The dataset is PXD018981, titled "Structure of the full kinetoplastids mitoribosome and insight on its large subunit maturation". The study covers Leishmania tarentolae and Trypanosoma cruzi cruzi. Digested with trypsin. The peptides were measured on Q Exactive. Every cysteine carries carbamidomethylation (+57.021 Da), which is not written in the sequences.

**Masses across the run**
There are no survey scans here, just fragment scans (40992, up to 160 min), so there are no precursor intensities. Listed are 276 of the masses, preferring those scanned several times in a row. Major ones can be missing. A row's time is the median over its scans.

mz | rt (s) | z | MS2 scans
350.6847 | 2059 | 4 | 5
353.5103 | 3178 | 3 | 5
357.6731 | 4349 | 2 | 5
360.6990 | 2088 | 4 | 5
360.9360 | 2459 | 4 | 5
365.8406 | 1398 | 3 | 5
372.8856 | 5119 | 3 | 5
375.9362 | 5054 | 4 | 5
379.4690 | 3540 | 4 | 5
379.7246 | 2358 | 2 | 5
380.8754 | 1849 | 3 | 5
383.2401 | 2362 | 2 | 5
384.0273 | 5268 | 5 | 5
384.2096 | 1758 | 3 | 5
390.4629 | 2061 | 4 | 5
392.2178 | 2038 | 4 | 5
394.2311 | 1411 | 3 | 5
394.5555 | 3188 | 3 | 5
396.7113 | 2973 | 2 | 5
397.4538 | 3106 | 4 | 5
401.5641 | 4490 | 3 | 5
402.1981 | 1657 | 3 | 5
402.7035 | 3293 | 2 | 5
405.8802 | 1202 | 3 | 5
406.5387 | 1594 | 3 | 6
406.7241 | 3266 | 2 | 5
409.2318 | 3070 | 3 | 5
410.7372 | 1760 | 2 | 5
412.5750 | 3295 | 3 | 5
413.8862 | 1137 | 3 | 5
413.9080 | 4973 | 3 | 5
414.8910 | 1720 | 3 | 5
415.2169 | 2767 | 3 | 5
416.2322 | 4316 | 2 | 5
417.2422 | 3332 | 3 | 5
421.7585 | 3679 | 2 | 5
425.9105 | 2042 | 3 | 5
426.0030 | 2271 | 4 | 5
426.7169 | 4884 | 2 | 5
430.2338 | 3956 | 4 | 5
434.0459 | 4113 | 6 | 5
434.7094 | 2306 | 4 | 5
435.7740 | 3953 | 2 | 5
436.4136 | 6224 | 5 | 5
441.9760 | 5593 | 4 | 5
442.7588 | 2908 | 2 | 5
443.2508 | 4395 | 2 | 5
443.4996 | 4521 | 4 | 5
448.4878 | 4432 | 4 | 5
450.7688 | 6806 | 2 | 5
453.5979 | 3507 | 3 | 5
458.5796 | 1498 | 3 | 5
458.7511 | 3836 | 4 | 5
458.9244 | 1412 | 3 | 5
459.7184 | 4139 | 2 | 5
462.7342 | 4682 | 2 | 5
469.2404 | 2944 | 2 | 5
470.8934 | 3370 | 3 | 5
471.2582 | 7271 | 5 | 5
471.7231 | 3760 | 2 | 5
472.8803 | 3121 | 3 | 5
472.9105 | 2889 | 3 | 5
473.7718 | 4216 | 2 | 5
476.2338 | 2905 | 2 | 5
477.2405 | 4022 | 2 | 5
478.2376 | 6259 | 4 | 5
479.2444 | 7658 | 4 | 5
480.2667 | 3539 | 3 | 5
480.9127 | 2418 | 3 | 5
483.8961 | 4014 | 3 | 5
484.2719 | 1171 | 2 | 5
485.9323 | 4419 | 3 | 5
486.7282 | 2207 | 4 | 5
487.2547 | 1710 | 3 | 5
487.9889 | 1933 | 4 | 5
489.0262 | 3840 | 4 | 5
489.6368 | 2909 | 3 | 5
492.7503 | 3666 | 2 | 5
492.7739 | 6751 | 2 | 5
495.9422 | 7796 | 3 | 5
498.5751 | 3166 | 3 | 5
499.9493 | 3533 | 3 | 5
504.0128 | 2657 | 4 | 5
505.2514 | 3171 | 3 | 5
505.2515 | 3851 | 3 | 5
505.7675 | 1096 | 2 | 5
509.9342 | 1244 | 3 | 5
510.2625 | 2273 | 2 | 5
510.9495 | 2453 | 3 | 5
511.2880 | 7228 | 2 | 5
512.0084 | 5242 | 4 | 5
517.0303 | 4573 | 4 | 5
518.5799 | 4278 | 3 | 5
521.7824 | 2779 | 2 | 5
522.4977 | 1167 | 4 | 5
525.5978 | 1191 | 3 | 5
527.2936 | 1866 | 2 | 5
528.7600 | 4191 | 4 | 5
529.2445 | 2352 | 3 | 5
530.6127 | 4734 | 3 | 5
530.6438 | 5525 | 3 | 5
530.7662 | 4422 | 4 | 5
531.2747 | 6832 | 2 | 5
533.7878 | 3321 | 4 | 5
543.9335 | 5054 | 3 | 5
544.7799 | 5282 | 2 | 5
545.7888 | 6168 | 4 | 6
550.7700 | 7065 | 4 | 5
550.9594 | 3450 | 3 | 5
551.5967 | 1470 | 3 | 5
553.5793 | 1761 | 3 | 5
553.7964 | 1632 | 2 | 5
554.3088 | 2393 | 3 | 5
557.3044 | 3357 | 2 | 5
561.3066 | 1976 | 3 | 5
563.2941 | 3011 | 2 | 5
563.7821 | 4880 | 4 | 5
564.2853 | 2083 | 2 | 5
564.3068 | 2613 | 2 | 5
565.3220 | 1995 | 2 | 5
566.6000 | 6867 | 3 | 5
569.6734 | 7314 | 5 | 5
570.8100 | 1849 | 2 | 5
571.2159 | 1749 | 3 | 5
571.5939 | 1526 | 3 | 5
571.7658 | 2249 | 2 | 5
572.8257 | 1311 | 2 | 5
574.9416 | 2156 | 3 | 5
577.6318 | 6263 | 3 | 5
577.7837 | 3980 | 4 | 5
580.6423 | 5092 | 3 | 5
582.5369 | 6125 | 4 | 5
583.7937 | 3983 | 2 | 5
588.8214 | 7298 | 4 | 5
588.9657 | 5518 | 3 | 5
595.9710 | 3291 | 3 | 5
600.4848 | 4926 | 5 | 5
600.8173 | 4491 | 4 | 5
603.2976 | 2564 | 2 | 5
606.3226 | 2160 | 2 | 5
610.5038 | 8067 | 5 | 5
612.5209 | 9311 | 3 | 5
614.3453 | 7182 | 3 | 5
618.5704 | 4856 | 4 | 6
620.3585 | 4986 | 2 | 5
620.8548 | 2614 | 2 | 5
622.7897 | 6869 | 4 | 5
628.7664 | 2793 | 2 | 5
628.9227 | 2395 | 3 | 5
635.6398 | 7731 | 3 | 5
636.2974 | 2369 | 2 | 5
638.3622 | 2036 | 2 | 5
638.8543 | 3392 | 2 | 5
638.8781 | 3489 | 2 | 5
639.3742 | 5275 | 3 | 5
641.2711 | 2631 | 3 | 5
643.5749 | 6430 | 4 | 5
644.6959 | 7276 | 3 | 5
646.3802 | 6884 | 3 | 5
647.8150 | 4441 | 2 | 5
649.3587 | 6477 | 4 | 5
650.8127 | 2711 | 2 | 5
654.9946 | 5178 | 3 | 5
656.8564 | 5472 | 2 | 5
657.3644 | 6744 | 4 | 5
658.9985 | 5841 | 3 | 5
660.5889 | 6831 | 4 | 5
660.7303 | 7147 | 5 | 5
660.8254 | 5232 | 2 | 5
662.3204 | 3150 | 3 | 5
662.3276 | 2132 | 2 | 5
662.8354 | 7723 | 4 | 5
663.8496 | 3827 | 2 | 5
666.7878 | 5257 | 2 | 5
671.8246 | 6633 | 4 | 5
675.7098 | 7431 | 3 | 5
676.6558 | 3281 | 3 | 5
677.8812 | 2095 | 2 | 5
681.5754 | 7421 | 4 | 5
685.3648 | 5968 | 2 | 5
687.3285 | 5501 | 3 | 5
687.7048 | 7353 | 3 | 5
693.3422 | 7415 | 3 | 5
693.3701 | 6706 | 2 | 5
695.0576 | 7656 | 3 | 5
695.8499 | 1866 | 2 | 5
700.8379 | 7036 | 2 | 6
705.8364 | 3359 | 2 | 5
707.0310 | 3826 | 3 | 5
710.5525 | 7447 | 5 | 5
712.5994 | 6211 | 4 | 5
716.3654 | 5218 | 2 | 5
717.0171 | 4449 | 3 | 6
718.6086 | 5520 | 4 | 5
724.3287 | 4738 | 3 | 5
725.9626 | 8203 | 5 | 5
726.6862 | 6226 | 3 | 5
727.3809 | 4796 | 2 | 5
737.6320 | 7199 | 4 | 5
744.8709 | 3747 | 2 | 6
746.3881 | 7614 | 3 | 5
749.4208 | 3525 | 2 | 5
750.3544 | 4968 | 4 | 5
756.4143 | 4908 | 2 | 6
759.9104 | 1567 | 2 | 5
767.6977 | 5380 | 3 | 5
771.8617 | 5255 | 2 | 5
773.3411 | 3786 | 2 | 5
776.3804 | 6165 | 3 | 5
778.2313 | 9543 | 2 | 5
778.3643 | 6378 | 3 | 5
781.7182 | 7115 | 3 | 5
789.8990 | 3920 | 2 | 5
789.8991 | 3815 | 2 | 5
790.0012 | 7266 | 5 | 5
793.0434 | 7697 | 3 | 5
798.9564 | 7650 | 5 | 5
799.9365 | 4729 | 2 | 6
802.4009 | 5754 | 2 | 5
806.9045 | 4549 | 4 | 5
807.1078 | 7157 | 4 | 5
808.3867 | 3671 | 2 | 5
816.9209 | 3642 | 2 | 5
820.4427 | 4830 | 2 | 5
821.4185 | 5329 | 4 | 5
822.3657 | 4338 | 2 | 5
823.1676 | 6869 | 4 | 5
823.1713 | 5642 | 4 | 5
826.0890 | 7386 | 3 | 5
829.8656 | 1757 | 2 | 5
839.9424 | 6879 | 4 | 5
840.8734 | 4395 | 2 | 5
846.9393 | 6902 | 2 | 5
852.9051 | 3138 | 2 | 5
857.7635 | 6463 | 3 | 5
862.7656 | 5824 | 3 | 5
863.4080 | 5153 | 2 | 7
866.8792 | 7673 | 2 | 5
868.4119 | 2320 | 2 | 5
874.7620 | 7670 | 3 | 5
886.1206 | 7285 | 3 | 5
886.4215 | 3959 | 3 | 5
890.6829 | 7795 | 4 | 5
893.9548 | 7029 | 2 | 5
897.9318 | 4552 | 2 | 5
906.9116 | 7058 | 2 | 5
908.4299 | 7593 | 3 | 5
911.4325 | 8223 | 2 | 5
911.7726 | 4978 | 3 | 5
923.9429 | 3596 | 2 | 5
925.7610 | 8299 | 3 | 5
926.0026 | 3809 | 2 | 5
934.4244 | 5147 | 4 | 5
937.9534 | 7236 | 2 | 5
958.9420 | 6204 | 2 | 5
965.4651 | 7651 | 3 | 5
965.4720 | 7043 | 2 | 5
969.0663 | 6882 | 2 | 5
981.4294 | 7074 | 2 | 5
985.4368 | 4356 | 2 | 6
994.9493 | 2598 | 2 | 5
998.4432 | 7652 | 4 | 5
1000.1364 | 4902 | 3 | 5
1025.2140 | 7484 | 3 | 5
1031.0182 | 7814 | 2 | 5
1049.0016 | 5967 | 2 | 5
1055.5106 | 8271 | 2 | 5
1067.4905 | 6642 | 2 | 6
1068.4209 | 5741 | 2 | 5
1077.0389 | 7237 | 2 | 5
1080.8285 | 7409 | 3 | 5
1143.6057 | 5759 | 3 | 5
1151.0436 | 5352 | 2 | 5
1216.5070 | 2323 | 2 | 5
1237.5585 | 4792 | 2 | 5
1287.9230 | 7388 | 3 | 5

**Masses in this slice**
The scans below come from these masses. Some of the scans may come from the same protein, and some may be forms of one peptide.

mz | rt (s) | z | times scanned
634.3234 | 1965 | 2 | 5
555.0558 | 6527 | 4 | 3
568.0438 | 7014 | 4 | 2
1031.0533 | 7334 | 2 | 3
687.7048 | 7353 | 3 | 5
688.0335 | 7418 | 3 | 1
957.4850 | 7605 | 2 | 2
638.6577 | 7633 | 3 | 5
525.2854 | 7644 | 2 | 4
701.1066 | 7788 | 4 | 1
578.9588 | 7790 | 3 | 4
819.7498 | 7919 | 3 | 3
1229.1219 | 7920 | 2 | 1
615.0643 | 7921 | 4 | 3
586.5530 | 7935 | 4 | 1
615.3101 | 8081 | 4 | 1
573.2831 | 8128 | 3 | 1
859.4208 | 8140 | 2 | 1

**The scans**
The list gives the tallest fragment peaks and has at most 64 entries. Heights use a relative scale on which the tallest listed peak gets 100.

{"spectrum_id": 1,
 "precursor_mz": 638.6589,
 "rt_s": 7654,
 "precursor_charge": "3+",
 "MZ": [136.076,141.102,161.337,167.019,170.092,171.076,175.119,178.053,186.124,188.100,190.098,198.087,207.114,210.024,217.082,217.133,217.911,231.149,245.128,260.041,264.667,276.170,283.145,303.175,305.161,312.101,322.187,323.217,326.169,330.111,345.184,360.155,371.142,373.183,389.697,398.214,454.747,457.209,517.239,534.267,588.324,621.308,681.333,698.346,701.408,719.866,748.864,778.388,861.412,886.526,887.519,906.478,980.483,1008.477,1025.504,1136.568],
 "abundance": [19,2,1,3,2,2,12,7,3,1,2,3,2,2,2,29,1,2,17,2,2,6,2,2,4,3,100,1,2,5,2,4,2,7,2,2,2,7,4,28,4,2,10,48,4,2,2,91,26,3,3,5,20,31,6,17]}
Labelled peaks: 175.12 -> y1 +R, 322.19 -> y2 +F, 534.27 -> y4 +PD, 681.33 -> y5 +F, 778.39 -> y6 +P, 389.70 -> y6++, 906.48 -> y7 +K, 217.08 -> b2 +SE, 373.18 -> b3 +R, 698.35 -> b6 +PLD, 861.41 -> b7 +Y, 1008.48 -> b8 +F, 1136.57 -> b9 +K, 305.16 -> y2-NH3, 517.24 -> y4-NH3, 345.18 -> a3, 980.48 -> a8, 217.13 -> internal PF-CO, 245.13 -> internal PF, 276.17 -> internal FK, 326.17 -> internal PLD, 360.16 -> internal FPD, 457.21 -> internal PFPD, 136.08 -> imm. Y
Leading candidate: SERPLDYFKPFPDFR 99%

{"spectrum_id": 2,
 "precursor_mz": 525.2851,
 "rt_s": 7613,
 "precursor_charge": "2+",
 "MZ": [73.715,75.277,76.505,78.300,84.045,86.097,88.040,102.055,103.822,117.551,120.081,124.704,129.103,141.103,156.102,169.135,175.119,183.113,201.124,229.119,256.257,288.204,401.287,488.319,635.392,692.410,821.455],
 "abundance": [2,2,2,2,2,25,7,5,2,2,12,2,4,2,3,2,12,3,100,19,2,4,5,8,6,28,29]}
Labelled peaks: 175.12 -> y1 +R, 288.20 -> y2 +L, 401.29 -> y3 +L, 488.32 -> y4 +S, 635.39 -> y5 +F, 692.41 -> y6 +G, 821.46 -> y7 +E, 229.12 -> b2 +DI, 88.04 -> a1, 201.12 -> a2, 84.05 -> imm. E-H2O, 86.10 -> imm. L/I, 102.06 -> imm. E, 120.08 -> imm. F
Leading candidate: DIEGFSLLR 99%

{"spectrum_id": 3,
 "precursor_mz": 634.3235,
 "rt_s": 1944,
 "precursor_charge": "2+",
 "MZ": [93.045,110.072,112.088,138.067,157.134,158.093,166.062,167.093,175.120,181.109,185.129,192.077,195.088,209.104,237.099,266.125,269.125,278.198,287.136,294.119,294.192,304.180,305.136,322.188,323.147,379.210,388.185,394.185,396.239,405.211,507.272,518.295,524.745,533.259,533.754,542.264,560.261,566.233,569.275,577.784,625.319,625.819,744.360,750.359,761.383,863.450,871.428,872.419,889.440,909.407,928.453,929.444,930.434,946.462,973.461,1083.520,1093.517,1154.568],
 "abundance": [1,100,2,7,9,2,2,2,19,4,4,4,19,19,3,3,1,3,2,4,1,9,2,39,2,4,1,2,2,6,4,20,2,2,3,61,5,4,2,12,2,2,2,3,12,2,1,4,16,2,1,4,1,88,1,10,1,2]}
Labelled peaks: 175.12 -> y1 +R, 405.21 -> y3 +TE, 518.30 -> y4 +L, 761.38 -> y6 +QD, 889.44 -> y7 +Q, 946.46 -> y8 +G, 1083.52 -> y9 +H, 542.26 -> y9++, 1154.57 -> y10 +A, 577.78 -> y10++, 185.13 -> b2 +IA, 322.19 -> b3 +H, 379.21 -> b4 +G, 507.27 -> b5 +Q, 750.36 -> b7 +QD, 158.09 -> y1-NH3, 287.14 -> y2-NH3, 388.19 -> y3-NH3, 744.36 -> y6-NH3, 871.43 -> y7-H2O, 872.42 -> y7-NH3, 928.45 -> y8-H2O, 929.44 -> y8-NH3, 533.26 -> y9-H2O++, 533.75 -> y9-NH3++, 569.28 -> y10-NH3++, 304.18 -> b3-H2O, 157.13 -> a2, 294.19 -> a3, 625.32 -> prec-H2O++, 167.09 -> internal HG-CO, 181.11 -> internal AH-CO, 195.09 -> internal HG, 209.10 -> internal AH, 266.13 -> internal AHG, 323.15 -> internal HGQ, 394.19 -> internal AHGQ, 110.07 -> imm. H, 112.09 -> imm. R-NH3, 625.82 -> prec-H2O++ 13C
Leading candidate: IAHGQQDLTER 99%

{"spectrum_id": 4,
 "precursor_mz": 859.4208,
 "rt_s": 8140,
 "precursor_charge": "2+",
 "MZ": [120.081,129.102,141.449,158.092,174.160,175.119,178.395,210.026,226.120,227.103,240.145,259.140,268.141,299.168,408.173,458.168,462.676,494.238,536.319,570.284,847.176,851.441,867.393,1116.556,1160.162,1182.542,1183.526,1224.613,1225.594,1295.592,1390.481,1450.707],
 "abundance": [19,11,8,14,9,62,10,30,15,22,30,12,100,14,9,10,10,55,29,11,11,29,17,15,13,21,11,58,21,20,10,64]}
Labelled peaks: 175.12 -> y1 +R, 536.32 -> y4 +LFT, 851.44 -> y6 +WE, 1224.61 -> y9 +PFE, 1450.71 -> y11 +PE, 268.14 -> b2 +(-17.03)-QR, 494.24 -> b4 +PE, 867.39 -> b7 +PFE, 1182.54 -> b9 +WE, 1295.59 -> b10 +L, 158.09 -> y1-NH3, 259.14 -> y2-NH3, 240.15 -> a2, 227.10 -> internal PE, 120.08 -> imm. F
Leading candidate: (-17.03)-QRPEPFEWELFTR 99%

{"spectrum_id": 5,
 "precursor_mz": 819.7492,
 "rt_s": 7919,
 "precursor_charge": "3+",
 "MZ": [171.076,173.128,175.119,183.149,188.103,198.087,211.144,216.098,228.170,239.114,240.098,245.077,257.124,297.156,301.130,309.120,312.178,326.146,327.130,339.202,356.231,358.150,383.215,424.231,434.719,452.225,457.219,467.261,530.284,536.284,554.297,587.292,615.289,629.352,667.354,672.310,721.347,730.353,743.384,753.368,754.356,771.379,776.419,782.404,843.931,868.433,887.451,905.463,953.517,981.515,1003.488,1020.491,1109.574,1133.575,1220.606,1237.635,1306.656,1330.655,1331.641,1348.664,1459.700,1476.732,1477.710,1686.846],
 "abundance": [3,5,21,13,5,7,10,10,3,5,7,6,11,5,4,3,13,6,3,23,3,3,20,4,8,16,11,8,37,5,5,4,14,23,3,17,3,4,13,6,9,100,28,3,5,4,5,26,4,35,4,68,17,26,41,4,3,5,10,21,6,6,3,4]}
Labelled peaks: 175.12 -> y1 +R, 312.18 -> y2 +H, 383.22 -> y3 +A, 530.28 -> y4 +F, 629.35 -> y5 +V, 776.42 -> y6 +F, 905.46 -> y7 +E, 1020.49 -> y8 +D, 1133.58 -> y9 +I, 1220.61 -> y10 +S, 1348.66 -> y11 +Q, 1476.73 -> y12 +Q, 1686.85 -> y14 +PI, 843.93 -> y14++, 216.10 -> b2 +NT, 452.23 -> b4 +VH, 615.29 -> b5 +Y, 672.31 -> b6 +G, 771.38 -> b7 +V, 868.43 -> b8 +P, 434.72 -> b8++, 981.52 -> b9 +I, 1109.57 -> b10 +Q, 1237.64 -> b11 +Q, 887.45 -> y7-H2O, 1330.66 -> y11-H2O, 1331.64 -> y11-NH3, 1459.70 -> y12-NH3, 730.35 -> y12-NH3++, 198.09 -> b2-H2O, 297.16 -> b3-H2O, 753.37 -> b7-H2O, 754.36 -> b7-NH3, 1306.66 -> b12-H2O, 188.10 -> a2, 424.23 -> a4, 587.29 -> a5, 743.38 -> a7, 953.52 -> a9, 183.15 -> internal PI-CO, 211.14 -> internal PI, 245.08 -> internal DE, 257.12 -> internal QQ, 301.13 -> internal HY, 339.20 -> internal PIQ, 358.15 -> internal HYG, 457.22 -> internal VHYG, 467.26 -> internal PIQQ, 554.30 -> internal PIQQS
Leading candidate: NTVHYGVPIQQSIDEFVFAHR 99%

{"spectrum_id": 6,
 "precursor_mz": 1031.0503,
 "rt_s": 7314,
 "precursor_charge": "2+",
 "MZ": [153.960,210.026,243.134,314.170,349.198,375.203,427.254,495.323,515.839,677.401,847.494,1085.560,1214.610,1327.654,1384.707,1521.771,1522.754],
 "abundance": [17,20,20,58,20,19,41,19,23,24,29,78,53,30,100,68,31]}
Labelled peaks: 375.20 -> y3 +AER, 1085.56 -> y10, 1214.61 -> y11 +E, 1384.71 -> y13 +GL, 1521.77 -> y14 +H, 243.13 -> b2 +EL, 314.17 -> b3 +A, 427.25 -> b4 +L, 677.40 -> b6 +LH, 847.49 -> b8 +GL
Leading candidate: ELALLHGLEPVANETVAER 90%

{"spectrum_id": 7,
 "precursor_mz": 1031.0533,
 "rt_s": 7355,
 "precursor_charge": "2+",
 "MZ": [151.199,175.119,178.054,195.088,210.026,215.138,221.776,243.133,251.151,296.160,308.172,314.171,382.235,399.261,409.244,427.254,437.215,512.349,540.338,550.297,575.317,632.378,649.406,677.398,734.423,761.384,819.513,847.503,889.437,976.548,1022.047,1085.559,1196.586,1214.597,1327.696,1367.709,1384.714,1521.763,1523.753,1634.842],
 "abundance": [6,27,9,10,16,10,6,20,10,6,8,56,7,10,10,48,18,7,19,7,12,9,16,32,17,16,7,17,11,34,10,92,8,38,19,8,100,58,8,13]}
Same precursor as scan 6. The peaks in common include scan 6's b3, b4, b6, b8, y10, y11, y13 and y14.
Labelled peaks: 175.12 -> y1 +R, 575.32 -> y5, 889.44 -> y8 +ANE, 1085.56 -> y10 +PV, 1214.60 -> y11 +E, 1327.70 -> y12 +L, 1384.71 -> y13 +G, 1521.76 -> y14 +H, 761.38 -> y14++, 1634.84 -> y15 +L, 243.13 -> b2 +EL, 314.17 -> b3 +A, 427.25 -> b4 +L, 540.34 -> b5 +L, 677.40 -> b6 +H, 734.42 -> b7 +G, 847.50 -> b8 +L, 976.55 -> b9 +E, 1196.59 -> y11-H2O, 296.16 -> b3-H2O, 409.24 -> b4-H2O, 215.14 -> a2, 399.26 -> a4, 649.41 -> a6, 819.51 -> a8, 1022.05 -> prec-H2O++, 195.09 -> internal HG, 251.15 -> internal LH, 308.17 -> internal LHG, 437.22 -> internal HGLE
Leading candidate: ELALLHGLEPVANETVAER 99%

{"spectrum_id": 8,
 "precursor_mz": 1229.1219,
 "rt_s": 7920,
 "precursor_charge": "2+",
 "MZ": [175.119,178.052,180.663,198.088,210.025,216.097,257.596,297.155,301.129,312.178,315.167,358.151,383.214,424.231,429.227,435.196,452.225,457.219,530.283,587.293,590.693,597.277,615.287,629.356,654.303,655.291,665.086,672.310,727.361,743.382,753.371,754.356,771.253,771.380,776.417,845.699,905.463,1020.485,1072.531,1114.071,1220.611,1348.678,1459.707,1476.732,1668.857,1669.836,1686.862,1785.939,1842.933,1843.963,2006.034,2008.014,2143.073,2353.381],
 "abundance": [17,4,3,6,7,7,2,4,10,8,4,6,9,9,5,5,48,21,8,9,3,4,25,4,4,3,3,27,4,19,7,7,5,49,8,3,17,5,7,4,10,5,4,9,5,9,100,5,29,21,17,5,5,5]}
The same neutral mass as scan 5, at another charge and at about the same time. Shared peaks include that scan's y5, y6, y7, y8, y10, y11, y12 and y14.
Labelled peaks: 175.12 -> y1 +R, 312.18 -> y2 +H, 383.21 -> y3 +A, 530.28 -> y4 +F, 629.36 -> y5 +V, 776.42 -> y6 +F, 905.46 -> y7 +E, 1020.49 -> y8 +D, 1220.61 -> y10 +SI, 1348.68 -> y11 +Q, 1476.73 -> y12 +Q, 1686.86 -> y14 +PI, 1785.94 -> y15 +V, 1842.93 -> y16 +G, 2006.03 -> y17 +Y, 2143.07 -> y18 +H, 216.10 -> b2 +NT, 315.17 -> b3 +V, 452.23 -> b4 +H, 615.29 -> b5 +Y, 672.31 -> b6 +G, 771.38 -> b7 +V, 1459.71 -> y12-NH3, 1668.86 -> y14-H2O, 1669.84 -> y14-NH3, 198.09 -> b2-H2O, 297.16 -> b3-H2O, 435.20 -> b4-NH3, 597.28 -> b5-H2O, 654.30 -> b6-H2O, 655.29 -> b6-NH3, 753.37 -> b7-H2O, 754.36 -> b7-NH3, 424.23 -> a4, 587.29 -> a5, 743.38 -> a7, 301.13 -> internal HY, 358.15 -> internal HYG, 457.22 -> internal VHYG
Leading candidate: NTVHYGVPIQQSIDEFVFAHR 99%

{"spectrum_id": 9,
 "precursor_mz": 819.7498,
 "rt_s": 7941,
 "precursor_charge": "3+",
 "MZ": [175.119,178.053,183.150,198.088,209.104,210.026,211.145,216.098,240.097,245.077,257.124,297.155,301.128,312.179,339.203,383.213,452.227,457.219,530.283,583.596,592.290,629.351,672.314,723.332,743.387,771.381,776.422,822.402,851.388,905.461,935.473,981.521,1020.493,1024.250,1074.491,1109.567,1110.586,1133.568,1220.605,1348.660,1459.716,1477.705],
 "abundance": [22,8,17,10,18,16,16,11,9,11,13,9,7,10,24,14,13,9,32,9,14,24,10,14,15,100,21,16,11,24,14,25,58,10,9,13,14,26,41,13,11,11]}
The same neutral mass as scan 8, at another charge and at about the same time. The peaks in common include scan 8's y3, y4, y5, y6, y7, y8, y10 and y11.
Labelled peaks: 175.12 -> y1 +R, 312.18 -> y2 +H, 383.21 -> y3 +A, 530.28 -> y4 +F, 629.35 -> y5 +V, 776.42 -> y6 +F, 905.46 -> y7 +E, 1020.49 -> y8 +D, 1133.57 -> y9 +I, 1220.61 -> y10 +S, 1348.66 -> y11 +Q, 216.10 -> b2 +NT, 452.23 -> b4 +VH, 672.31 -> b6 +YG, 771.38 -> b7 +V, 981.52 -> b9 +PI, 1109.57 -> b10 +Q, 1459.72 -> y12-NH3, 198.09 -> b2-H2O, 297.16 -> b3-H2O, 743.39 -> a7, 183.15 -> internal PI-CO, 209.10 -> internal AH, 211.15 -> internal PI, 245.08 -> internal DE, 257.12 -> internal QQ, 301.13 -> internal HY, 339.20 -> internal PIQ, 457.22 -> internal VHYG
Leading candidate: NTVHYGVPIQQSIDEFVFAHR 99%

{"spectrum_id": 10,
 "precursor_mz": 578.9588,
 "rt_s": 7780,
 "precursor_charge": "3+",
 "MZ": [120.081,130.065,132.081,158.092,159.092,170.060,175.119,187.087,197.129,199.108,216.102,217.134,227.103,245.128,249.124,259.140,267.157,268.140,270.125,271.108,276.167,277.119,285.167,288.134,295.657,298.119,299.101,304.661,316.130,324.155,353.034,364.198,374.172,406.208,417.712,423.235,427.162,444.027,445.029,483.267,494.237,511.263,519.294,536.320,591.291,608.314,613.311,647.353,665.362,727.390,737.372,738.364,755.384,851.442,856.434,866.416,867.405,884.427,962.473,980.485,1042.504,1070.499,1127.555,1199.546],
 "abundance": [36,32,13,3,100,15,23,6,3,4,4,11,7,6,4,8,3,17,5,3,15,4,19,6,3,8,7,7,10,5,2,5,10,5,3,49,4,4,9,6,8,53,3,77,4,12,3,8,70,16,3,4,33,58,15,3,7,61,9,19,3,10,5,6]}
Relative to scan 4, this peptide measures about 17.03 Da heavier. Shared peaks include scan 4's y1, y4 and y6. Moved by the same mass: that scan's b2 to 285.17, b4 to 511.26, b7 to 884.43, b9 to 1199.55.
Labelled peaks: 175.12 -> y1 +R, 276.17 -> y2 +T, 423.24 -> y3 +F, 536.32 -> y4 +L, 665.36 -> y5 +E, 851.44 -> y6 +W, 980.49 -> y7 +E, 1127.56 -> y8 +F, 285.17 -> b2 +QR, 511.26 -> b4 +PE, 608.31 -> b5 +P, 304.66 -> b5++, 755.38 -> b6 +F, 884.43 -> b7 +E, 1070.50 -> b8 +W, 1199.55 -> b9 +E, 158.09 -> y1-NH3, 259.14 -> y2-NH3, 406.21 -> y3-NH3, 519.29 -> y4-NH3, 647.35 -> y5-H2O, 417.71 -> y6-NH3++, 962.47 -> y7-H2O, 267.16 -> b2-H2O, 268.14 -> b2-NH3, 494.24 -> b4-NH3, 591.29 -> b5-NH3, 295.66 -> b5-H2O++, 737.37 -> b6-H2O, 738.36 -> b6-NH3, 866.42 -> b7-H2O, 867.41 -> b7-NH3, 483.27 -> a4, 727.39 -> a6, 856.43 -> a7, 1042.50 -> a8, 199.11 -> internal PE-CO, 217.13 -> internal PF-CO, 227.10 -> internal PE, 245.13 -> internal PF, 249.12 -> internal FT, 277.12 -> internal FE, 288.13 -> internal EW-CO, 298.12 -> internal EW-H2O, 316.13 -> internal EW, 324.16 -> internal PEP, 374.17 -> internal EPF, 120.08 -> imm. F, 159.09 -> imm. W
Leading candidate: QRPEPFEWELFTR 99%

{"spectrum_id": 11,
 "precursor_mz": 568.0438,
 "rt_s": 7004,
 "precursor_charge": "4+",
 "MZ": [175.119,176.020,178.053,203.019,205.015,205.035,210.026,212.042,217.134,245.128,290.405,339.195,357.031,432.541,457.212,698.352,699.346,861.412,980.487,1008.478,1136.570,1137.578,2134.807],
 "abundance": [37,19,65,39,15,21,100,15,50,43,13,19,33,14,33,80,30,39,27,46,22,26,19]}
Relative to scan 1, this peptide measures about 355.19 Da heavier. Recurring here: scan 1's b6, b7, b8, b9 and y1.
Labelled peaks: 175.12 -> y1 +R, 339.20 -> y5++, 698.35 -> b6, 861.41 -> b7 +Y, 1008.48 -> b8 +F, 1136.57 -> b9 +K, 980.49 -> a8, 457.21 -> internal PFPD, 1137.58 -> b9 13C
Leading candidate: SERPLDYFKPFPDFRAQR 90%

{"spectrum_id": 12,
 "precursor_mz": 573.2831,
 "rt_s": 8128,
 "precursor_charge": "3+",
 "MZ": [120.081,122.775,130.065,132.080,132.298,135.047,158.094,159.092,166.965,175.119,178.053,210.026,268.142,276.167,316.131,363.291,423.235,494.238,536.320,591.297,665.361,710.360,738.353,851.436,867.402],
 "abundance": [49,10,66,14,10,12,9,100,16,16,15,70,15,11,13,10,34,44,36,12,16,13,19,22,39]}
Same neutral mass as scan 4, at another charge and at about the same time. The peaks in common include scan 4's b2, b4, b7, y1, y4 and y6.
Labelled peaks: 175.12 -> y1 +R, 276.17 -> y2 +T, 423.24 -> y3 +F, 536.32 -> y4 +L, 665.36 -> y5 +E, 851.44 -> y6 +W, 268.14 -> b2 +(-17.03)-QR, 494.24 -> b4 +PE, 591.30 -> b5 +P, 738.35 -> b6 +F, 867.40 -> b7 +E, 158.09 -> y1-NH3, 710.36 -> a6, 316.13 -> internal EW, 120.08 -> imm. F, 159.09 -> imm. W
Leading candidate: (-17.03)-QRPEPFEWELFTR 99%

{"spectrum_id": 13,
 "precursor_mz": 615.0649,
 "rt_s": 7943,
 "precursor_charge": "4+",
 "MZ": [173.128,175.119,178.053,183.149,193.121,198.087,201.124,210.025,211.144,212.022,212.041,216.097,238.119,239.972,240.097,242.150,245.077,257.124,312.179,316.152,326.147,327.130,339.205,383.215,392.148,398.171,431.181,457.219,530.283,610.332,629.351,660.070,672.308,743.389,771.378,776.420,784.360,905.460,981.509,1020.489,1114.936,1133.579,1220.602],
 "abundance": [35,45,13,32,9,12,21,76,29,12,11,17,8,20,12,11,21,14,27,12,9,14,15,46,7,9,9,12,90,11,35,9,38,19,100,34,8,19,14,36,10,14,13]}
The same neutral mass as scan 8, at another charge and at about the same time. Recurring here: that scan's y2, y3, y4, y5, y6, y7, y8 and y10.
Labelled peaks: 175.12 -> y1 +R, 312.18 -> y2 +H, 383.22 -> y3 +A, 530.28 -> y4 +F, 629.35 -> y5 +V, 776.42 -> y6 +F, 905.46 -> y7 +E, 1020.49 -> y8 +D, 1133.58 -> y9 +I, 1220.60 -> y10 +S, 216.10 -> b2 +NT, 672.31 -> b6, 771.38 -> b7 +V, 981.51 -> b9 +PI, 198.09 -> b2-H2O, 173.13 -> internal TV-CO, 183.15 -> internal PI-CO, 201.12 -> internal TV, 211.14 -> internal PI, 242.15 -> internal IQ, 245.08 -> internal DE, 257.12 -> internal QQ, 316.15 -> internal SID, 339.21 -> internal PIQ, 392.15 -> internal DEF, 457.22 -> internal VHYG
Leading candidate: NTVHYGVPIQQSIDEFVFAHR 99%

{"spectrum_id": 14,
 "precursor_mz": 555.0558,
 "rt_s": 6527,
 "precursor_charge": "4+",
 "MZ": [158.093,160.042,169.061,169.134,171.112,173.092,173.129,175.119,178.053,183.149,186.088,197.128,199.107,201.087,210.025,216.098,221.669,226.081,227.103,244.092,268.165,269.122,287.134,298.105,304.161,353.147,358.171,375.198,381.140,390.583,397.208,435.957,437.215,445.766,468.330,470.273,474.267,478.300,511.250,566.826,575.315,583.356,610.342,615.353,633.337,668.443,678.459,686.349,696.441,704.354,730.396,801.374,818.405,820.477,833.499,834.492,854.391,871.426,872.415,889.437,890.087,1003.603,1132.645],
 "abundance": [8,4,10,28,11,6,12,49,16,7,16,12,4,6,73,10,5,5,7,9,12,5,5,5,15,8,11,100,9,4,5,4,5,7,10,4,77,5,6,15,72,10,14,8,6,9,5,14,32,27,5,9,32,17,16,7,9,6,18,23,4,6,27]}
Relative to scan 7, the neutral mass is about 156.10 Da heavier. The peaks in common include scan 7's y1, y5 and y8. Shifted by that mass: scan 7's b3 to 470.27 (b4 here), b4 to 583.36 (b5 here), b5 to 696.44 (b6 here), b6 to 833.50 (b7 here), b8 to 1003.60 (b9 here).
Labelled peaks: 175.12 -> y1 +R, 304.16 -> y2 +E, 375.20 -> y3 +A, 474.27 -> y4 +V, 575.32 -> y5 +T, 704.35 -> y6 +E, 818.41 -> y7 +N, 889.44 -> y8 +A, 470.27 -> b4, 583.36 -> b5 +L, 696.44 -> b6 +L, 833.50 -> b7 +H, 445.77 -> b8++ +G, 1003.60 -> b9 +L, 1132.65 -> b10 +E, 566.83 -> b10++, 615.35 -> b11++ +P, 158.09 -> y1-NH3, 287.13 -> y2-NH3, 358.17 -> y3-NH3, 686.35 -> y6-H2O, 801.37 -> y7-NH3, 871.43 -> y8-H2O, 872.42 -> y8-NH3, 269.12 -> b2-NH3, 668.44 -> a6, 169.13 -> internal PV-CO, 171.11 -> internal GL, 173.09 -> internal AE-CO, 186.09 -> internal AN, 197.13 -> internal PV, 199.11 -> internal EP-CO, 201.09 -> internal AE, 216.10 -> internal NE-CO, 226.08 -> internal NE-H2O, 227.10 -> internal EP, 244.09 -> internal NE, 268.17 -> internal PVA, 397.21 -> internal GLEP, 437.22 -> internal HGLE, 511.25 -> internal PVANE
Leading candidate: RELALLHGLEPVANETVAER 99%

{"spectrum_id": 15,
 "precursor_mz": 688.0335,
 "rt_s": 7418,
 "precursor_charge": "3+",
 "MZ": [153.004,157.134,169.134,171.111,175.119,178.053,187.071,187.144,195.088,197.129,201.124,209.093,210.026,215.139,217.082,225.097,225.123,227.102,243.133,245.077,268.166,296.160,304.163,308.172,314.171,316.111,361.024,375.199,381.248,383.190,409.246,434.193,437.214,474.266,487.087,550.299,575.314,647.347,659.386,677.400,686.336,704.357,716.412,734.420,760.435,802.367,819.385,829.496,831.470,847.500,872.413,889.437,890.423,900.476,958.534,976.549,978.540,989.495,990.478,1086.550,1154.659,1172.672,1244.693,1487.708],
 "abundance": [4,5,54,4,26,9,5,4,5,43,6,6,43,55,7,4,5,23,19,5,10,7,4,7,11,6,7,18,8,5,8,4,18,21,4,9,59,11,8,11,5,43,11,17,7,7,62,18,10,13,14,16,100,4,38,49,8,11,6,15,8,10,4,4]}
Against scan 7, the neutral mass is about 0.99 Da heavier. The peaks in common include that scan's b2, b3, b6, b7, b8, b9, y1 and y5. Shifted by that mass: scan 7's y8 to 890.42, y10 to 1086.55.
Labelled peaks: 175.12 -> y1 +R, 304.16 -> y2 +E, 375.20 -> y3 +A, 474.27 -> y4 +V, 575.31 -> y5 +T, 704.36 -> y6 +E, 819.39 -> y7 +N(+0.98), 890.42 -> y8 +A, 989.50 -> y9 +V, 1086.55 -> y10 +P, 243.13 -> b2 +EL, 314.17 -> b3 +A, 677.40 -> b6 +LLH, 734.42 -> b7 +G, 847.50 -> b8 +L, 976.55 -> b9 +E, 1172.67 -> b11 +PV, 802.37 -> y7-NH3, 872.41 -> y8-H2O, 225.12 -> b2-H2O, 296.16 -> b3-H2O, 409.25 -> b4-H2O, 659.39 -> b6-H2O, 716.41 -> b7-H2O, 829.50 -> b8-H2O, 958.53 -> b9-H2O, 1154.66 -> b11-H2O, 215.14 -> a2, 169.13 -> internal PV-CO, 171.11 -> internal GL, 187.07 -> internal AN(+0.98), 195.09 -> internal HG, 197.13 -> internal PV, 201.12 -> internal TV, 209.09 -> internal EP-H2O, 217.08 -> internal N(+0.98)E-CO, 227.10 -> internal EP, 245.08 -> internal N(+0.98)E, 268.17 -> internal PVA, 308.17 -> internal LHG, 316.11 -> internal AN(+0.98)E, 383.19 -> internal PVAN(+0.98), 437.21 -> internal HGLE
Leading candidate: ELALLHGLEPVAN(+0.98)ETVAER 99%

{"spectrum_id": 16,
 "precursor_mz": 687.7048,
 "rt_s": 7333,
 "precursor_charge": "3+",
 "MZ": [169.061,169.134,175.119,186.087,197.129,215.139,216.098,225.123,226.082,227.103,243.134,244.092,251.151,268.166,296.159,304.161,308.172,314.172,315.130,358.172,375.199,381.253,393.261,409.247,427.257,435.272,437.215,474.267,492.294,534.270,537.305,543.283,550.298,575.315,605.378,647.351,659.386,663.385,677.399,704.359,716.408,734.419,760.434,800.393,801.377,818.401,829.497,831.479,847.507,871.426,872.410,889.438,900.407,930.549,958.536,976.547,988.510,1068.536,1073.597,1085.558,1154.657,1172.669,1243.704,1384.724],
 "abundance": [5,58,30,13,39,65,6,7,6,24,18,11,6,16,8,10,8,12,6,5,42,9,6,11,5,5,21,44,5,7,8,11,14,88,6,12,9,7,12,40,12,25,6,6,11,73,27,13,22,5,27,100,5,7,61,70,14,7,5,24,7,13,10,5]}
The same neutral mass as scan 7, at another charge and at about the same time. The peaks in common include scan 7's b6, b7, b8, b9, y1, y5, y8 and y10.
Labelled peaks: 175.12 -> y1 +R, 304.16 -> y2 +E, 375.20 -> y3 +A, 474.27 -> y4 +V, 575.32 -> y5 +T, 704.36 -> y6 +E, 818.40 -> y7 +N, 889.44 -> y8 +A, 988.51 -> y9 +V, 1085.56 -> y10 +P, 543.28 -> y10++, 243.13 -> b2 +EL, 314.17 -> b3 +A, 427.26 -> b4 +L, 677.40 -> b6 +LH, 734.42 -> b7 +G, 847.51 -> b8 +L, 976.55 -> b9 +E, 1073.60 -> b10 +P, 537.31 -> b10++, 1172.67 -> b11 +V, 1243.70 -> b12 +A, 358.17 -> y3-NH3, 800.39 -> y7-H2O, 801.38 -> y7-NH3, 871.43 -> y8-H2O, 872.41 -> y8-NH3, 1068.54 -> y10-NH3, 225.12 -> b2-H2O, 296.16 -> b3-H2O, 409.25 -> b4-H2O, 659.39 -> b6-H2O, 716.41 -> b7-H2O, 829.50 -> b8-H2O, 958.54 -> b9-H2O, 1154.66 -> b11-H2O, 215.14 -> a2, 169.13 -> internal PV-CO, 186.09 -> internal AN, 197.13 -> internal PV, 216.10 -> internal NE-CO, 226.08 -> internal NE-H2O, 227.10 -> internal EP, 244.09 -> internal NE, 251.15 -> internal LH, 268.17 -> internal PVA, 308.17 -> internal LHG, 315.13 -> internal ANE, 435.27 -> internal ALLH, 437.22 -> internal HGLE
Leading candidate: ELALLHGLEPVANETVAER 99%

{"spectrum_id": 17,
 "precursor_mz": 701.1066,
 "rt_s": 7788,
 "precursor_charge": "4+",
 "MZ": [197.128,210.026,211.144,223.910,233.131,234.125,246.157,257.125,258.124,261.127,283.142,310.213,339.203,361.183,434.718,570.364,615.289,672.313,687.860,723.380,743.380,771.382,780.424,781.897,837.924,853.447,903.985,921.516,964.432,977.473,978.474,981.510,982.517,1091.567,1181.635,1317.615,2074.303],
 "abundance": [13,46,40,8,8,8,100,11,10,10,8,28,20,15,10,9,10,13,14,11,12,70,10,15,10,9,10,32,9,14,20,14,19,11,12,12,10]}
Labelled peaks: 246.16 -> y2 +AR, 361.18 -> y3 +N(+0.98), 781.90 -> y13++, 615.29 -> b5, 672.31 -> b6 +G, 771.38 -> b7 +V, 434.72 -> b8++ +P, 981.51 -> b9 +I, 1091.57 -> b10-H2O, 743.38 -> a7, 310.21 -> internal VPI, 339.20 -> internal PIQ, 982.52 -> b9 13C
Leading candidate: NTVHYGVPIQQSIDEFVFAHRN(+0.98)AR isolated at M+2 80%

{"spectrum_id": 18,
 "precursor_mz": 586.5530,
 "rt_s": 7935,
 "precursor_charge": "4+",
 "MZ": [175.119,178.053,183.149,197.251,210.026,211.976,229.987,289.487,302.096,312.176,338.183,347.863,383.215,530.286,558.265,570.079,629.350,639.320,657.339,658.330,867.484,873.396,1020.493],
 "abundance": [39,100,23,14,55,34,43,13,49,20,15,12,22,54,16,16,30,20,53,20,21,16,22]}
Compared with scan 5, this peptide measures about 114.04 Da lighter. Recurring here: scan 5's y1, y2, y3, y4, y5 and y8. Moved by the same mass: scan 5's b4 to 338.18 (b3 here), b6 to 558.27 (b5 here), b7 to 657.34 (b6 here), b9 to 867.48 (b8 here).
Labelled peaks: 175.12 -> y1 +R, 312.18 -> y2 +H, 383.22 -> y3 +A, 530.29 -> y4 +F, 629.35 -> y5 +V, 1020.49 -> y8 +DEF, 338.18 -> b3 +TVH, 558.27 -> b5 +YG, 657.34 -> b6 +V, 867.48 -> b8 +PI, 639.32 -> b6-H2O
Leading candidate: TVHYGVPIQQSIDEFVFAHR 99%

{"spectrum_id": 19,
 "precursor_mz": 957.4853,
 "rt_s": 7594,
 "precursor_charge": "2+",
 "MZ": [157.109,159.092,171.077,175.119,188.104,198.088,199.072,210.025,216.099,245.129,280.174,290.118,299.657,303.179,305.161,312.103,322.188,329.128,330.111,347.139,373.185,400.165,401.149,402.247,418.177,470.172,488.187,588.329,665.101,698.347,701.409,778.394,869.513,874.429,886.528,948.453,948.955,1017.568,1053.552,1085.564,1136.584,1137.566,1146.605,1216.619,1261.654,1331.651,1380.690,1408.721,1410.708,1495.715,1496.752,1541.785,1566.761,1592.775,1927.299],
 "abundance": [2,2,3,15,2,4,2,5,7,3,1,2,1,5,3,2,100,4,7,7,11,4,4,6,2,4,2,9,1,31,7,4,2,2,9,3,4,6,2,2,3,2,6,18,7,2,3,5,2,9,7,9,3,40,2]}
The same neutral mass as scan 1, in a different charge state. Shared peaks include scan 1's b3, b6, b9, y1, y2 and y6.
Labelled peaks: 175.12 -> y1 +R, 322.19 -> y2 +F, 778.39 -> y6, 1053.55 -> y8 +FK, 1216.62 -> y9 +Y, 1331.65 -> y10 +D, 1541.79 -> y12 +PL, 373.19 -> b3 +SER, 698.35 -> b6 +PLD, 1136.58 -> b9 +YFK, 1380.69 -> b11 +PF, 1592.78 -> b13 +PD, 157.11 -> y1-H2O, 305.16 -> y2-NH3, 199.07 -> b2-H2O, 948.96 -> prec-NH3++, 245.13 -> internal PF
Leading candidate: SERPLDYFKPFPDFR 99%
Apparently also in the isolation window: QSMASFDEMGKLWVQR (2+), giving 216.10 -> b2, 303.18 -> y2, 347.14 -> b3, 402.25 -> y3, 418.18 -> b4, 588.33 -> y4, 701.41 -> y5, 886.53 -> y7, 1017.57 -> y8, 1146.61 -> y9

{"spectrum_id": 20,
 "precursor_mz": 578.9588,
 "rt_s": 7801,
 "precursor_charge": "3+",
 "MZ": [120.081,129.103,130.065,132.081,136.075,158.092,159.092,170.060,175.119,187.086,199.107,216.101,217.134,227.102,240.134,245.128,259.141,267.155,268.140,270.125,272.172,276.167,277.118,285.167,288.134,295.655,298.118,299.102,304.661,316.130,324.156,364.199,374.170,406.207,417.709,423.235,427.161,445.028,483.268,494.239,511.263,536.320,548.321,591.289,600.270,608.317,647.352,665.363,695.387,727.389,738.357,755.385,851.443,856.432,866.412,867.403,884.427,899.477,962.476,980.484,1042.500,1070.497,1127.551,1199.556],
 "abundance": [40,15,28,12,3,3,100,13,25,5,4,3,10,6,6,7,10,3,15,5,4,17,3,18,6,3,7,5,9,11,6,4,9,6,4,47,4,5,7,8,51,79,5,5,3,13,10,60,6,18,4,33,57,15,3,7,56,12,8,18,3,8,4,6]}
The same precursor as scan 10 and at about the same time. Shared peaks include scan 10's y1, y2, y3, y4, y5, y6, y7 and y8.
Labelled peaks: 175.12 -> y1 +R, 276.17 -> y2 +T, 423.24 -> y3 +F, 536.32 -> y4 +L, 665.36 -> y5 +E, 851.44 -> y6 +W, 980.48 -> y7 +E, 1127.55 -> y8 +F, 285.17 -> b2 +QR, 511.26 -> b4 +PE, 608.32 -> b5 +P, 304.66 -> b5++, 755.39 -> b6 +F, 884.43 -> b7 +E, 1199.56 -> b9 +WE, 158.09 -> y1-NH3, 259.14 -> y2-NH3, 406.21 -> y3-NH3, 647.35 -> y5-H2O, 417.71 -> y6-NH3++, 962.48 -> y7-H2O, 267.16 -> b2-H2O, 268.14 -> b2-NH3, 494.24 -> b4-NH3, 591.29 -> b5-NH3, 295.66 -> b5-H2O++, 738.36 -> b6-NH3, 866.41 -> b7-H2O, 867.40 -> b7-NH3, 483.27 -> a4, 727.39 -> a6, 856.43 -> a7, 199.11 -> internal PE-CO, 217.13 -> internal PF-CO, 227.10 -> internal PE, 245.13 -> internal PF, 277.12 -> internal FE, 288.13 -> internal EW-CO, 298.12 -> internal EW-H2O, 316.13 -> internal EW, 324.16 -> internal PEP, 374.17 -> internal EPF, 600.27 -> internal PEPFE, 120.08 -> imm. F, 159.09 -> imm. W
Leading candidate: QRPEPFEWELFTR 99%

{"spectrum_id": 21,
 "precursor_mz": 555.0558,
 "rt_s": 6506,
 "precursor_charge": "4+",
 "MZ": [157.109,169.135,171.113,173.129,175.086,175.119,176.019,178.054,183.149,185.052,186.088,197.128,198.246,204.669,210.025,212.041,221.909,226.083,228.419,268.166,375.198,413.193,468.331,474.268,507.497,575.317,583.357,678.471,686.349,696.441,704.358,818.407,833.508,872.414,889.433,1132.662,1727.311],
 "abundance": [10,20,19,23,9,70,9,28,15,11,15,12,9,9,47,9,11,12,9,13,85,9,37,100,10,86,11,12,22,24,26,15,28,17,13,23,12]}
Same precursor as scan 14 and at about the same time. Recurring here: scan 14's b7, y1, y3, y4, y5, y6, y7 and y8.
Labelled peaks: 175.12 -> y1 +R, 375.20 -> y3 +AE, 474.27 -> y4 +V, 575.32 -> y5 +T, 704.36 -> y6 +E, 818.41 -> y7 +N, 889.43 -> y8 +A, 583.36 -> b5, 696.44 -> b6 +L, 833.51 -> b7 +H, 157.11 -> y1-H2O, 686.35 -> y6-H2O, 872.41 -> y8-NH3, 169.14 -> internal PV-CO, 171.11 -> internal GL, 186.09 -> internal AN, 197.13 -> internal PV, 268.17 -> internal PVA
Leading candidate: RELALLHGLEPVANETVAER 99%

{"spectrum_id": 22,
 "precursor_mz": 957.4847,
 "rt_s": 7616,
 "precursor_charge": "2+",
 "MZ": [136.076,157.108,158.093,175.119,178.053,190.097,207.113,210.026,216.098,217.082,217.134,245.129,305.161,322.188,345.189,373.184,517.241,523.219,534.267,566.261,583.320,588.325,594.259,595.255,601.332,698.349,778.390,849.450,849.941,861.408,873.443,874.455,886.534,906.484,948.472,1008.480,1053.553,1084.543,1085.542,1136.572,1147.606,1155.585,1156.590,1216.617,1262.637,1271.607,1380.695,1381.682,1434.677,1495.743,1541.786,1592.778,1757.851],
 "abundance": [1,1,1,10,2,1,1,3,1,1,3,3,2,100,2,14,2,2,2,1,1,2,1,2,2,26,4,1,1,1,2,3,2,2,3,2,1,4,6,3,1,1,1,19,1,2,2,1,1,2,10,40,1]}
Same neutral mass as scan 1, in a different charge state. Recurring here: scan 1's b7, b8, b9, y1, y2, y4, y6 and y7.
Labelled peaks: 175.12 -> y1 +R, 322.19 -> y2 +F, 534.27 -> y4 +PD, 778.39 -> y6 +PF, 906.48 -> y7 +K, 1053.55 -> y8 +F, 1216.62 -> y9 +Y, 1541.79 -> y12 +PLD, 849.45 -> y13++ +R, 217.08 -> b2 +SE, 373.18 -> b3 +R, 583.32 -> b5 +PL, 698.35 -> b6 +D, 861.41 -> b7 +Y, 1008.48 -> b8 +F, 1136.57 -> b9 +K, 1380.70 -> b11 +PF, 1592.78 -> b13 +PD, 157.11 -> y1-H2O, 158.09 -> y1-NH3, 305.16 -> y2-NH3, 517.24 -> y4-NH3, 345.19 -> a3, 948.47 -> prec-H2O++, 217.13 -> internal PF-CO, 245.13 -> internal PF, 136.08 -> imm. Y
Leading candidate: SERPLDYFKPFPDFR 99%

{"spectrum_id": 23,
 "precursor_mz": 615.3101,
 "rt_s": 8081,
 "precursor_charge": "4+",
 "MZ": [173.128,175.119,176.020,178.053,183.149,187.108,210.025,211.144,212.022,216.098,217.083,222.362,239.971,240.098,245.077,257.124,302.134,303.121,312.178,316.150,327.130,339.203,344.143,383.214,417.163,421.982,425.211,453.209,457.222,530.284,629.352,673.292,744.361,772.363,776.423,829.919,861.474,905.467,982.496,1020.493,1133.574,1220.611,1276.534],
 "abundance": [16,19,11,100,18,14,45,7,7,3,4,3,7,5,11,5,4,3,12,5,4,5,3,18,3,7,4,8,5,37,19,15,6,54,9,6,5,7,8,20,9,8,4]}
Against scan 13, this peptide measures about 0.98 Da heavier. Recurring here: that scan's y3, y4, y5, y6, y7, y8, y9 and y10. Moved by the same mass: scan 13's b2 to 217.08, b6 to 673.29, b7 to 772.36, b9 to 982.50.
Labelled peaks: 175.12 -> y1 +R, 312.18 -> y2 +H, 383.21 -> y3 +A, 530.28 -> y4 +F, 629.35 -> y5 +V, 776.42 -> y6 +F, 905.47 -> y7 +E, 1020.49 -> y8 +D, 1133.57 -> y9 +I, 1220.61 -> y10 +S, 217.08 -> b2 +N(+0.98)T, 316.15 -> b3 +V, 453.21 -> b4 +H, 673.29 -> b6 +YG, 772.36 -> b7 +V, 982.50 -> b9 +PI, 425.21 -> a4, 183.15 -> internal PI-CO, 211.14 -> internal PI, 216.10 -> internal QS, 245.08 -> internal DE, 257.12 -> internal QQ, 339.20 -> internal PIQ, 457.22 -> internal VHYG
Leading candidate: N(+0.98)TVHYGVPIQQSIDEFVFAHR 95%

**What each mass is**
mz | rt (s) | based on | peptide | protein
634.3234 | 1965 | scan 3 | IAHGQQDLTER | Uncharacterized protein (A0A640KKQ5)
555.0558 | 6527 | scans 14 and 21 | RELALLHGLEPVANETVAER | Uncharacterized protein (A0A640KKQ5)
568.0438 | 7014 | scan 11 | SERPLDYFKPFPDFRAQR | Uncharacterized protein (A0A640KKQ5)
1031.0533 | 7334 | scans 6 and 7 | ELALLHGLEPVANETVAER | Uncharacterized protein (A0A640KKQ5)
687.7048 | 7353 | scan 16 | ELALLHGLEPVANETVAER | Uncharacterized protein (A0A640KKQ5)
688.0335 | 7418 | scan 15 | ELALLHGLEPVAN(+0.98)ETVAER | Uncharacterized protein (A0A640KKQ5)
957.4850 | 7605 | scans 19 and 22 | SERPLDYFKPFPDFR | Uncharacterized protein (A0A640KKQ5)
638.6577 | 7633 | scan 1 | SERPLDYFKPFPDFR | Uncharacterized protein (A0A640KKQ5)
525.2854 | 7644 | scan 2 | DIEGFSLLR | Uncharacterized protein (A0A640KKQ5)
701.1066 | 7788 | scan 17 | NTVHYGVPIQQSIDEFVFAHRN(+0.98)AR isolated at M+2 (uncertain) | Uncharacterized protein (A0A640KKQ5), if the peptide is right
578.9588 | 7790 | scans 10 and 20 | QRPEPFEWELFTR | Uncharacterized protein (A0A640KKQ5)
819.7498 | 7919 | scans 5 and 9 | NTVHYGVPIQQSIDEFVFAHR | Uncharacterized protein (A0A640KKQ5)
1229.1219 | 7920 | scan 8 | NTVHYGVPIQQSIDEFVFAHR | Uncharacterized protein (A0A640KKQ5)
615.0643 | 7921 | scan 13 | NTVHYGVPIQQSIDEFVFAHR | Uncharacterized protein (A0A640KKQ5)
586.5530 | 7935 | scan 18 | TVHYGVPIQQSIDEFVFAHR | Uncharacterized protein (A0A640KKQ5)
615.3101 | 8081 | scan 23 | N(+0.98)TVHYGVPIQQSIDEFVFAHR | Uncharacterized protein (A0A640KKQ5)
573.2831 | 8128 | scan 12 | (-17.03)-QRPEPFEWELFTR | Uncharacterized protein (A0A640KKQ5)
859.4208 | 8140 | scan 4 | (-17.03)-QRPEPFEWELFTR | Uncharacterized protein (A0A640KKQ5)

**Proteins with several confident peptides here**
- Scans 1, 2, 3, 4, 5, 6, 7, 8, 9, 10, 11, 12, 13, 14, 15, 16, 18, 19, 20, 21, 22 and 23: 9 peptides of Uncharacterized protein (LtaPh_2719700, A0A640KKQ5). These scans cover residues 502-533, 537-554, 561-582 and 591-610 of its 1249 residues. Scan 17 may belong here too.